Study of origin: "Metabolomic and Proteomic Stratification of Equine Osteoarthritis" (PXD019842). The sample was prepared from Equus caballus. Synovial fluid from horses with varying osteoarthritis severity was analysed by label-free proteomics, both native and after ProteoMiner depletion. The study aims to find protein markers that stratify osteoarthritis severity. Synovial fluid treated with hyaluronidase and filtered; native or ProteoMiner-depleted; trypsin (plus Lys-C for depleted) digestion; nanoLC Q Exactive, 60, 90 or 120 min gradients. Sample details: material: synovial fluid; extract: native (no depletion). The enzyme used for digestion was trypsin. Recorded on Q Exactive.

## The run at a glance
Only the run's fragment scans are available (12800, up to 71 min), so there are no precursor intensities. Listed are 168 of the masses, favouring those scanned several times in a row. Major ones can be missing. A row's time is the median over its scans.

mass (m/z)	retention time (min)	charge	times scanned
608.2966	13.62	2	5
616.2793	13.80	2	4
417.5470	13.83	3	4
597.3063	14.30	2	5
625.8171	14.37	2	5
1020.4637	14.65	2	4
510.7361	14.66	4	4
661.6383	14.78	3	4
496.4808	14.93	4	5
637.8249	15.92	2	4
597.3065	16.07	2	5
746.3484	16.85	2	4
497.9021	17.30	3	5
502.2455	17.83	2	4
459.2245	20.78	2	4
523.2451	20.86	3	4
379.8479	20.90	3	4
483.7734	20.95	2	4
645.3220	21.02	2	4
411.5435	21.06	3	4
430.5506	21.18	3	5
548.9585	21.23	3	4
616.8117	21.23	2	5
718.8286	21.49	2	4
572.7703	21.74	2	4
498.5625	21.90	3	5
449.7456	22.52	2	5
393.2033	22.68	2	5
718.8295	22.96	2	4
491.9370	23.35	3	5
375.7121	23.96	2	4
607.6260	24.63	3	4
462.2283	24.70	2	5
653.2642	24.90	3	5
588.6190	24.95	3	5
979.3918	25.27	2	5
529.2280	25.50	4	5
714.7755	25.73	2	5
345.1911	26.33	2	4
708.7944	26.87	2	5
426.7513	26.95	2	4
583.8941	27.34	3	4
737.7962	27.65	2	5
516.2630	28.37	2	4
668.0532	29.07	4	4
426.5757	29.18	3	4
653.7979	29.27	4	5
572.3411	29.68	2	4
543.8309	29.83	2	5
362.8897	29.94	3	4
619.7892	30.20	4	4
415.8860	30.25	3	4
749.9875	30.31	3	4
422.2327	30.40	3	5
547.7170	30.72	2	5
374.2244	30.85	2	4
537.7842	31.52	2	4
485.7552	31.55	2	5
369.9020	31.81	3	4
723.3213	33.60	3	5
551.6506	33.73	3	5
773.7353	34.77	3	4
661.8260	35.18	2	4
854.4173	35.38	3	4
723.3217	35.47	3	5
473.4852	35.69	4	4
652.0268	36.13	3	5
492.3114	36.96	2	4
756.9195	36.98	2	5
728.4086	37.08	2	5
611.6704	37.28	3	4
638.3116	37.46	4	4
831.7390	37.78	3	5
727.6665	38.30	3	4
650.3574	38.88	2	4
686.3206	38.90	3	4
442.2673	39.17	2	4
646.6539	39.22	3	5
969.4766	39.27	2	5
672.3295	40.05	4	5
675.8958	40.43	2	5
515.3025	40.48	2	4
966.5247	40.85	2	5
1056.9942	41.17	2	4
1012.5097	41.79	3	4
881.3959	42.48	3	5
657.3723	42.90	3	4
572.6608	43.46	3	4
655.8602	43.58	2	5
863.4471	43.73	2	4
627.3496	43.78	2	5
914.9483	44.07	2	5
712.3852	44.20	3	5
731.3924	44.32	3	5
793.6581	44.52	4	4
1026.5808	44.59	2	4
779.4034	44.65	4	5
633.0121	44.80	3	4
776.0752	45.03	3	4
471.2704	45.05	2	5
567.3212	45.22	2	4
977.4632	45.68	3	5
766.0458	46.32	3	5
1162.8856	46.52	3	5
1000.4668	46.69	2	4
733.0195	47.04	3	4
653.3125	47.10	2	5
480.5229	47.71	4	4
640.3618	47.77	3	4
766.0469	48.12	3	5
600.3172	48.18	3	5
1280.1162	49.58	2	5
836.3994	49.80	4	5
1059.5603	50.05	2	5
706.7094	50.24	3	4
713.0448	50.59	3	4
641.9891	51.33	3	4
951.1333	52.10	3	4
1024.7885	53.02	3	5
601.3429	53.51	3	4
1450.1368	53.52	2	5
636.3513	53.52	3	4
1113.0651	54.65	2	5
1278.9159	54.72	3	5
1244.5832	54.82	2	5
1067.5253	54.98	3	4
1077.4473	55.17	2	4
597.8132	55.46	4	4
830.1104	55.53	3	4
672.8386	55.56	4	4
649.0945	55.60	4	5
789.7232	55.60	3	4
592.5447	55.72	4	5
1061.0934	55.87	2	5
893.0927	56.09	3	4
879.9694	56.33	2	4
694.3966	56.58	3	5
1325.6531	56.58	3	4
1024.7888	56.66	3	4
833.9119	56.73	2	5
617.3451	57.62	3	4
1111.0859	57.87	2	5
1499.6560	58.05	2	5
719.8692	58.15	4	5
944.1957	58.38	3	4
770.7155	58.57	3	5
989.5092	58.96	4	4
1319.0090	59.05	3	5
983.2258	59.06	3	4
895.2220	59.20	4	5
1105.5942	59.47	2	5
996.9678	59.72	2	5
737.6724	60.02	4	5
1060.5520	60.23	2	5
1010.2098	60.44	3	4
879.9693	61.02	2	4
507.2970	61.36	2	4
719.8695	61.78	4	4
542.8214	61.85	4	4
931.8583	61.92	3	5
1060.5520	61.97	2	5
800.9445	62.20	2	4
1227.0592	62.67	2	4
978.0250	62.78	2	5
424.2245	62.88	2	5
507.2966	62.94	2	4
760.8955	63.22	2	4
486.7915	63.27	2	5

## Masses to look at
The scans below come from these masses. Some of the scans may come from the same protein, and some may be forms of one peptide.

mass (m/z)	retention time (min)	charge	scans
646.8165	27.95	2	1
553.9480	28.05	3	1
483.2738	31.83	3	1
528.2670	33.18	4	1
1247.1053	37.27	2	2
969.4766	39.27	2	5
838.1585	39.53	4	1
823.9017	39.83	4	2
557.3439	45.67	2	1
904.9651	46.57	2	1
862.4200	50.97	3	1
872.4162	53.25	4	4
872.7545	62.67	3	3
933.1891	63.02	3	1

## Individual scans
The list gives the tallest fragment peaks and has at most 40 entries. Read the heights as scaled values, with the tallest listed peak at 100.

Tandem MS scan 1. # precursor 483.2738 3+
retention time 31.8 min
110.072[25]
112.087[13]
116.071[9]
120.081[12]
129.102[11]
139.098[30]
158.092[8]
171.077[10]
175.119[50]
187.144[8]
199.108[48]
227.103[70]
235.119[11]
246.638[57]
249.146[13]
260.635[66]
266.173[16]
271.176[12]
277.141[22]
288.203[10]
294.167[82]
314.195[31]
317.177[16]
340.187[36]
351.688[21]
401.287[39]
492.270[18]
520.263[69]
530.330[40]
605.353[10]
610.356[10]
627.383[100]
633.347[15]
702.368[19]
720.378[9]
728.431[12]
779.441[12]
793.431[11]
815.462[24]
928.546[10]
Annotated peaks: {"627.383": "y5", "294.167": "b2", "227.103": "internal PE", "520.263": "b4", "260.635": "b4(2+)", "175.119": "y1", "199.108": "internal TP", "530.330": "y4", "401.287": "y3", "340.187": "internal PEL", "314.195": "y5(2+)", "110.072": "imm(H)", "815.462": "y7", "277.141": "b2-NH3", "351.688": "b6-H2O(2+)", "702.368": "b6-H2O", "492.270": "a4", "317.177": "b5(2+)", "266.173": "a2", "633.347": "b5", "112.087": "imm(R-NH3)", "271.176": "y2-NH3", "728.431": "y6", "235.119": "internal HP", "605.353": "a5", "610.356": "y5-NH3", "928.546": "y8", "288.203": "y2", "720.378": "b6", "158.092": "y1-NH3"}
Peptide: RHPELSTPELLR - near certain, 99%
Source protein: Afamin (AFM, F7B3I5)

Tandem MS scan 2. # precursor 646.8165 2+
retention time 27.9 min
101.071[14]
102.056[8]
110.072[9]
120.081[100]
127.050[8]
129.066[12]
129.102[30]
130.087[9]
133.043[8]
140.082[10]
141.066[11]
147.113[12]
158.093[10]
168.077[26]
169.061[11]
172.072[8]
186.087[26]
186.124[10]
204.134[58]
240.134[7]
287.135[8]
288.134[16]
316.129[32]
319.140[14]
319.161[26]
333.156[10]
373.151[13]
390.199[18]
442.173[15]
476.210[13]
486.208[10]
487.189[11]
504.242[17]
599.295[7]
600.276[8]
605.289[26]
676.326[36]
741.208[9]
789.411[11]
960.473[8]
Annotated peaks: {"120.081": "imm(F)", "204.134": "y2", "676.326": "y7", "316.129": "b3-NH3", "129.102": "y1-H2O", "605.289": "y6", "168.077": "b2-H2O", "319.161": "y3", "186.087": "b2", "390.199": "y4", "504.242": "y5", "101.071": "a1", "319.140": "internal FGN", "373.151": "b4-NH3", "147.113": "y1", "487.189": "b5-NH3", "789.411": "y8", "169.061": "b2-NH3", "186.124": "y2-H2O", "158.093": "a2", "486.208": "b5-H2O", "333.156": "b3", "130.087": "y1-NH3", "172.072": "internal GN", "600.276": "b6-NH3", "287.135": "internal ATN", "960.473": "y10", "599.295": "b6-H2O"}
Peptide: QGFGNIATNADGK - near certain, 99%
Source protein: Fibrinogen beta chain (FGB, F6PH38)

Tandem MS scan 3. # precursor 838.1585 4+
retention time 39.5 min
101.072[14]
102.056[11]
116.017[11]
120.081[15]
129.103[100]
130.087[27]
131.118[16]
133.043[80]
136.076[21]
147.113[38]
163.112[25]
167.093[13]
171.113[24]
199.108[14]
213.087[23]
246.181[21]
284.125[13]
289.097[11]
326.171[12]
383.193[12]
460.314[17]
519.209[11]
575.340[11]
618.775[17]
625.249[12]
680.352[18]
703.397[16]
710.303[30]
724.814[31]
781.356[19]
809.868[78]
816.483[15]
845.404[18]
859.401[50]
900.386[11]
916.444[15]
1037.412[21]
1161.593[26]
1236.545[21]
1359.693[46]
Annotated peaks: {"129.103": "y1-H2O", "133.043": "imm(C(cam))", "809.868": "b16(2+)", "859.401": "b17(2+)", "1359.693": "y12", "147.113": "y1", "724.814": "b14(2+)", "130.087": "y1-NH3", "1161.593": "y10", "171.113": "internal LG", "213.087": "internal PD", "246.181": "y2", "1236.545": "b12", "781.356": "b15(2+)", "680.352": "y12(2+)", "460.314": "y4", "618.775": "b12(2+)", "703.397": "y6", "816.483": "y7", "101.072": "imm(Q)", "199.108": "internal PT", "284.125": "internal APD", "383.193": "internal PDLG", "326.171": "internal PDL", "575.340": "y5", "289.097": "internal C[Carbamidomethyl]Q"}
Peptide: KAPDAGGC[Carbamidomethyl]VH[Carbamidomethyl]ADPDLGVLC[Carbamidomethyl]PTGC[Carbamidomethyl]QLQDTLVK - long shot, 15%; alternatively [Carbamidomethyl]-KAPDAGGC[Carbamidomethyl]VHADPDLGVLC[Carbamidomethyl]PTGC[Carbamidomethyl]QLQDTLVK - long shot, 10%; alternatively none of these - likely, 75%
Source protein: Fibrinogen beta chain (FGB, F6PH38), if the peptide is right

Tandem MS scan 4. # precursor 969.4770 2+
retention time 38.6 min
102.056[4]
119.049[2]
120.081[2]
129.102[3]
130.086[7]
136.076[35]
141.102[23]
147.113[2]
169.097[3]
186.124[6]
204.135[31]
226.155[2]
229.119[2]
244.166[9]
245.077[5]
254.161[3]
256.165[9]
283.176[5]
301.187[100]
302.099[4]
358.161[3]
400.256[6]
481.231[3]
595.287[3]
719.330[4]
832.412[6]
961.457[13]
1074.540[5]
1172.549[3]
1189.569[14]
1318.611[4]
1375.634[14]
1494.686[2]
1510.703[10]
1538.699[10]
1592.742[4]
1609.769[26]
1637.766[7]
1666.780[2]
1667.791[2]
Annotated peaks: no ion series assigned
Peptide: none found

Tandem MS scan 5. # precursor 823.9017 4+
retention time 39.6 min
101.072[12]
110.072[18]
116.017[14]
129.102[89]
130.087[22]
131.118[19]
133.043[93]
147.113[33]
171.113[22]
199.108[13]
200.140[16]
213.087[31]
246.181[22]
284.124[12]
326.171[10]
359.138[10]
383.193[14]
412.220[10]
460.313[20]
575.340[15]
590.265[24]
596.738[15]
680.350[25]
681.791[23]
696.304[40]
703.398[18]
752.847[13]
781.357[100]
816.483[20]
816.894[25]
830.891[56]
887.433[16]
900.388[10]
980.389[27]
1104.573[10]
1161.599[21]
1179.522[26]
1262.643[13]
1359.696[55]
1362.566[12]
Annotated peaks: {"781.357": "b16(2+)", "133.043": "imm(C(cam))", "129.102": "y1-H2O", "830.891": "b17(2+)", "1359.696": "y12", "696.304": "b14(2+)", "147.113": "y1", "213.087": "internal PD", "1179.522": "b12", "680.350": "y12(2+)", "590.265": "b12(2+)", "171.113": "internal LG", "246.181": "y2", "130.087": "y1-NH3", "1161.599": "y10", "460.313": "y4", "816.483": "y7", "703.398": "y6", "110.072": "imm(H)", "200.140": "b2", "887.433": "b18(2+)", "575.340": "y5", "383.193": "internal PDLG", "752.847": "b15(2+)", "199.108": "internal PT", "1262.643": "y11", "284.124": "internal APD", "101.072": "imm(Q)", "359.138": "internal C[Carbamidomethyl]PT", "326.171": "internal PDL", "1104.573": "y9", "412.220": "b4"}
Peptide: KAPDAGGC[Carbamidomethyl]VHADPDLGVLC[Carbamidomethyl]PTGC[Carbamidomethyl]QLQDTLVK - near certain, 99%
Source protein: Fibrinogen beta chain (FGB, F6PH38)

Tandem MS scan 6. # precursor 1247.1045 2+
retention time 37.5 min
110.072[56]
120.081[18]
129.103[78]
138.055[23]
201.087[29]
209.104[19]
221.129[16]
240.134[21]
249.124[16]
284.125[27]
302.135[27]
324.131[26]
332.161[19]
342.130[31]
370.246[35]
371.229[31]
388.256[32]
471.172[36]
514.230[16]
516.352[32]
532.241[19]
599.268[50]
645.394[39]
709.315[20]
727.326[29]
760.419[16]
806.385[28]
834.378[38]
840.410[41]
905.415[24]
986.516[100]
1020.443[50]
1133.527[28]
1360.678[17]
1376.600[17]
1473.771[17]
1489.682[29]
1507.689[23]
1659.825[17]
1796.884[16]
Annotated peaks: {"986.516": "y8", "129.103": "y1-H2O", "110.072": "imm(H)", "1020.443": "b9", "599.268": "internal PEDEK", "645.394": "y5", "834.378": "b7", "471.172": "internal PEDE", "370.246": "y3-H2O", "516.352": "y4", "388.256": "y3", "342.130": "internal PED", "371.229": "y3-NH3", "727.326": "internal PEDEKQ", "201.087": "b2", "1489.682": "b13-H2O", "806.385": "a7", "1133.527": "b10", "302.135": "b3", "284.125": "b3-H2O", "324.131": "internal HAD", "905.415": "b8", "1507.689": "b13", "532.241": "b5-H2O", "209.104": "internal HA", "120.081": "imm(F)", "1360.678": "y11", "1376.600": "b12-H2O", "1473.771": "y12", "1659.825": "y14", "760.419": "y6", "249.124": "internal TF", "221.129": "internal TF-CO", "1796.884": "y15"}
Peptide: AETFTFHADIC[Carbamidomethyl]TLPEDEKQIK - near certain, 99%
Source protein: Albumin (ALB, P35747)

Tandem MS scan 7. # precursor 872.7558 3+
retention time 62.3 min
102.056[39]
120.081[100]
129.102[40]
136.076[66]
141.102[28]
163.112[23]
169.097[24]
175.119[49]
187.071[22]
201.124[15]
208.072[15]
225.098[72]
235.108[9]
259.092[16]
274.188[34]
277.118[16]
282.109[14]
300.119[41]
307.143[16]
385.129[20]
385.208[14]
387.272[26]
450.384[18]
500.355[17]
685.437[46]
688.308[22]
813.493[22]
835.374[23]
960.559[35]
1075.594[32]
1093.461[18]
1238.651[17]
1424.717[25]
Annotated peaks: {"120.081": "imm(F)", "136.076": "imm(Y)", "175.119": "y1", "685.437": "y6", "102.056": "imm(E)", "960.559": "y8", "274.188": "y2", "1075.594": "y9", "387.272": "y3", "1424.717": "y12", "835.374": "b6", "688.308": "b5", "187.071": "internal GE", "813.493": "y7", "1093.461": "b8", "500.355": "y4", "1238.651": "y10", "277.118": "internal FE", "259.092": "internal EE"}
Peptide: [Carbamidomethyl]-KNC[Carbamidomethyl]DLFEEVGEYDFQNALIVR - toss-up, 50%; alternatively KNC[Carbamidomethyl]D[Carbamidomethyl]LFEEVGEYDFQNALIVR - long shot, 20%; alternatively none of these - long shot, 30%
Source protein: Albumin (ALB, P35747), if the peptide is right

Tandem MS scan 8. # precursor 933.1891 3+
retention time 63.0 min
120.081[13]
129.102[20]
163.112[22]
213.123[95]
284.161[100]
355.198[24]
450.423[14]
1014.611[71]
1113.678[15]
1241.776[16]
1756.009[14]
Annotated peaks: {"284.161": "b3", "213.123": "b2", "1014.611": "y9", "355.198": "b4", "1241.776": "y11", "1113.678": "y10", "1756.009": "y16", "120.081": "imm(F)"}
Peptide: [Acetyl]-AVAAGPSFWLGNETLKVPLALFALNR - very likely, 90%
Source protein: Xaa-Pro dipeptidase (PEPD, A0A9L0RR29)

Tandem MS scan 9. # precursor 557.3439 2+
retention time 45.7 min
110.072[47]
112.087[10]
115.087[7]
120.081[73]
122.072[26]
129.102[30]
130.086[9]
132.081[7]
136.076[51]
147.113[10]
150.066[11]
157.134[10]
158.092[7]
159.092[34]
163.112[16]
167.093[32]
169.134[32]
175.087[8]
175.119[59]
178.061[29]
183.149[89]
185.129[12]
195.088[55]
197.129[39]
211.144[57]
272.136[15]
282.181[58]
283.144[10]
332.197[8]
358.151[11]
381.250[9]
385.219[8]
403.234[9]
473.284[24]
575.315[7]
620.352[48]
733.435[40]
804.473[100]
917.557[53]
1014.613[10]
Annotated peaks: {"804.473": "y7", "183.149": "internal PL-CO", "120.081": "imm(F)", "175.119": "y1", "282.181": "internal PLA", "211.144": "internal PL", "917.557": "y8", "620.352": "y5", "733.435": "y6", "197.129": "b2", "169.134": "a2", "473.284": "y4", "272.136": "y2-NH3", "185.129": "internal LA", "1014.613": "y9", "112.087": "imm(R-NH3)", "157.134": "internal LA-CO", "381.250": "b4", "403.234": "internal ALFA", "332.197": "internal ALF", "385.219": "y3-NH3", "158.092": "y1-NH3"}
Peptide: VPLALFALNR - near certain, 99%
Source protein: Xaa-Pro dipeptidase (PEPD, A0A9L0RR29)

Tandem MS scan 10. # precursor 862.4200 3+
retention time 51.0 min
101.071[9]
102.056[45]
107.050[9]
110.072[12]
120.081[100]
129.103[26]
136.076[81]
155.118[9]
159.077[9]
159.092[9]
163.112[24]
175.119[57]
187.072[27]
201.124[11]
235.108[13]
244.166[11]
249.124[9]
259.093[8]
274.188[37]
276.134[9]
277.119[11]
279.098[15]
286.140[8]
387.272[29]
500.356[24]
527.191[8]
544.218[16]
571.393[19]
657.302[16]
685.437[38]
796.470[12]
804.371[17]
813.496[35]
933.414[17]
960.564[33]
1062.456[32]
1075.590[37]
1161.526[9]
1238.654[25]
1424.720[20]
Annotated peaks: {"120.081": "imm(F)", "136.076": "imm(Y)", "175.119": "y1", "102.056": "imm(E)", "685.437": "y6", "274.188": "y2", "1075.590": "y9", "813.496": "y7", "960.564": "y8", "1062.456": "b8", "387.272": "y3", "187.072": "internal GE", "1238.654": "y10", "500.356": "y4", "1424.720": "y12", "571.393": "y5", "804.371": "b6", "933.414": "b7", "657.302": "b5", "544.218": "b4", "279.098": "internal YD", "796.470": "y7-NH3", "277.119": "internal FE", "155.118": "b1", "1161.526": "b9", "101.071": "imm(Q)", "159.077": "internal GE-CO", "276.134": "internal FQ", "249.124": "internal FE-CO", "527.191": "b4-NH3", "259.093": "internal EE", "286.140": "internal EVG"}
Peptide: [Delta:H(2)C(2)]-KNC[Carbamidomethyl]DLFEEVGEYDFQNALIVR - very likely, 85%; alternatively none of these - long shot, 15%
Source protein: Albumin (ALB, P35747)

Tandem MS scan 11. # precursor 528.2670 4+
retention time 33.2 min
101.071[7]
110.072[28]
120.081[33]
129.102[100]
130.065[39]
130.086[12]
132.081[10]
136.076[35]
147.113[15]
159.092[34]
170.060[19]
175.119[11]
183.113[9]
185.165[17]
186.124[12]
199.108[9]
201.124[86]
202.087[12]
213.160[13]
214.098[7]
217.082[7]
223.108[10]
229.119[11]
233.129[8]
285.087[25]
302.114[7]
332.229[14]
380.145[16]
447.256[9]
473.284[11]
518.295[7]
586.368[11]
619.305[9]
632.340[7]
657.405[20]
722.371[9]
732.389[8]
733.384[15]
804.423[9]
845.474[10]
Annotated peaks: {"129.102": "y1-H2O", "136.076": "imm(Y)", "159.092": "imm(W)", "120.081": "imm(F)", "733.384": "y7", "147.113": "y1", "332.229": "y3", "130.086": "y1-NH3", "447.256": "y4", "804.423": "y8", "101.071": "imm(Q)", "632.340": "y6", "518.295": "y5", "302.114": "b2"}
Peptide: WDPYKQGFGNIATNADGKK - very likely, 90%
Source protein: Fibrinogen beta chain (FGB, F6PH38)

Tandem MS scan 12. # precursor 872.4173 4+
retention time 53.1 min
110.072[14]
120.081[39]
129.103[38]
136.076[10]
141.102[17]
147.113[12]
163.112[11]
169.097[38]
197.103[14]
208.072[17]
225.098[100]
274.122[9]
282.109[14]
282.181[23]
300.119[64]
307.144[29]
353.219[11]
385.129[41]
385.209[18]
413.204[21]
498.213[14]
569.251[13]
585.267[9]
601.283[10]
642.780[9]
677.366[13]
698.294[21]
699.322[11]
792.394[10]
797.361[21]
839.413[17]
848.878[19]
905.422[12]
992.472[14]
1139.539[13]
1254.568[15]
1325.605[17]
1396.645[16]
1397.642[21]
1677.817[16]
Annotated peaks: {"225.098": "b2", "300.119": "internal PSD", "385.129": "b3", "120.081": "imm(F)", "169.097": "internal PA", "129.103": "y1-H2O", "307.144": "y2", "282.181": "internal LPA", "413.204": "internal DLPS", "797.361": "b7", "1397.642": "b12", "698.294": "b6", "848.878": "b15(2+)", "839.413": "y15(2+)", "1325.605": "y11", "141.102": "internal PA-CO", "1677.817": "y15", "1396.645": "y12", "1254.568": "y10", "498.213": "b4", "282.109": "internal PSD-H2O", "197.103": "a2", "110.072": "imm(H)", "992.472": "y8", "1139.539": "y9", "677.366": "y5", "569.251": "b5", "905.422": "b16(2+)", "147.113": "y1", "699.322": "b12(2+)", "353.219": "internal PALA", "792.394": "y6", "585.267": "b10(2+)", "274.122": "internal C[Carbamidomethyl]I", "642.780": "b11(2+)"}
Peptide: SHC[Carbamidomethyl]IAEVKEDDLPSDLPALAADFAEDKEIC[Carbamidomethyl]K - near certain, 99%
Source protein: Albumin (ALB, P35747)

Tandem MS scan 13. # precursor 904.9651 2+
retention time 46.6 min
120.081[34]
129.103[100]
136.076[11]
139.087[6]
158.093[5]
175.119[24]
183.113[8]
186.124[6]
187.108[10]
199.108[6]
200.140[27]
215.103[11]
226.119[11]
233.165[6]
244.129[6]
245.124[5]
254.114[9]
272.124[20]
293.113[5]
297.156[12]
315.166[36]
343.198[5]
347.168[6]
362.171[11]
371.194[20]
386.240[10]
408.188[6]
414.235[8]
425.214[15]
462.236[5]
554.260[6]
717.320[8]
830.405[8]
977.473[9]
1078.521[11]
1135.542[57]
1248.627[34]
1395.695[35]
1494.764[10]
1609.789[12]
Annotated peaks: {"1135.542": "y9", "315.166": "b3", "1395.695": "y11", "1248.627": "y10", "120.081": "imm(F)", "200.140": "b2", "175.119": "y1", "425.214": "y3", "297.156": "b3-H2O", "1609.789": "y13", "1078.521": "y8", "215.103": "internal DV", "136.076": "imm(Y)", "362.171": "internal DVF", "1494.764": "y12", "386.240": "a4", "187.108": "internal DV-CO", "977.473": "y7", "830.405": "y6", "414.235": "b4", "717.320": "y5", "183.113": "b2-NH3", "244.129": "internal KD", "408.188": "y3-NH3", "554.260": "y4", "245.124": "y2-NH3", "158.093": "y1-NH3", "343.198": "internal KDV", "293.113": "internal YE"}
Peptide: AKDVFLGTFLYEYSR - near certain, 99%
Source protein: Albumin (ALB, P35747)

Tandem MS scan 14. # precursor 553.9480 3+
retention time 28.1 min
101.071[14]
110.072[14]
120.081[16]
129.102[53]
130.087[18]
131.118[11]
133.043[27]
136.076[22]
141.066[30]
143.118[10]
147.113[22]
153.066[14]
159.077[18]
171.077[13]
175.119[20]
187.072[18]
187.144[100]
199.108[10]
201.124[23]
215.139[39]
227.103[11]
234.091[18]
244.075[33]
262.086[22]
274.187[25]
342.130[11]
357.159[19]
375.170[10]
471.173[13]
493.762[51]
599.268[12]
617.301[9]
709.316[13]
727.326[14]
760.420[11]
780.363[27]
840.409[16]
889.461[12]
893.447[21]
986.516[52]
Compared with scan 6, the neutral mass is about 833.37 Da lighter. Recurring here: scan 6's y6 and y8. Shifted by that mass: scan 6's b9 to 187.072 (b2 here).
Annotated peaks: {"129.102": "y1-H2O", "986.516": "y8", "493.762": "y8(2+)", "133.043": "imm(C(cam))", "147.113": "y1", "357.159": "internal IC[Carbamidomethyl]T-H2O", "130.087": "y1-NH3", "187.072": "b2", "159.077": "a2", "727.326": "internal PEDEKQ", "101.071": "imm(Q)", "471.173": "internal PEDE", "599.268": "internal PEDEK", "889.461": "y7", "342.130": "internal PED", "760.420": "y6", "375.170": "internal IC[Carbamidomethyl]T"}
Peptide: ADIC[Carbamidomethyl]TLPEDEKQIK - very likely, 90%
Source protein: Albumin (ALB, P35747)

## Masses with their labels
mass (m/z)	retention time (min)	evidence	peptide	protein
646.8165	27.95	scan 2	QGFGNIATNADGK	FGB
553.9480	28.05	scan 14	ADIC[Carbamidomethyl]TLPEDEKQIK	ALB
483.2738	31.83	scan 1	RHPELSTPELLR	AFM
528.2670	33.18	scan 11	WDPYKQGFGNIATNADGKK	FGB
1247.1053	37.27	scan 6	AETFTFHADIC[Carbamidomethyl]TLPEDEKQIK	ALB
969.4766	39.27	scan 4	unknown	-
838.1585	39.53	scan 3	KAPDAGGC[Carbamidomethyl]VH[Carbamidomethyl]ADPDLGVLC[Carbamidomethyl]PTGC[Carbamidomethyl]QLQDTLVK (only a guess)	FGB, if the peptide is right
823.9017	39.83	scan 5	KAPDAGGC[Carbamidomethyl]VHADPDLGVLC[Carbamidomethyl]PTGC[Carbamidomethyl]QLQDTLVK	FGB
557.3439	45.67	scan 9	VPLALFALNR	PEPD
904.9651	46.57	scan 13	AKDVFLGTFLYEYSR	ALB
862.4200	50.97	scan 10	[Delta:H(2)C(2)]-KNC[Carbamidomethyl]DLFEEVGEYDFQNALIVR	ALB
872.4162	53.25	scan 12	SHC[Carbamidomethyl]IAEVKEDDLPSDLPALAADFAEDKEIC[Carbamidomethyl]K	ALB
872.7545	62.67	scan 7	[Carbamidomethyl]-KNC[Carbamidomethyl]DLFEEVGEYDFQNALIVR (only a guess)	ALB, if the peptide is right
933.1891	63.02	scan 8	[Acetyl]-AVAAGPSFWLGNETLKVPLALFALNR	PEPD

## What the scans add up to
- Scans 2, 5 and 11: 3 peptides of Fibrinogen beta chain (FGB, F6PH38). These scans cover residues 92-122 and 300-318 of its 495 residues. Scan 3 may belong here too.
- Scans 6, 10, 12, 13 and 14: 5 peptides of Albumin (ALB, P35747). These scans cover residues 310-340, 345-359, 413-433 and 527-547 of its 607 residues. Scan 7 may belong here too.
- Scans 8 and 9: 2 peptides of Xaa-Pro dipeptidase (PEPD, A0A9L0RR29). These scans cover residues 2-27 of its 553 residues.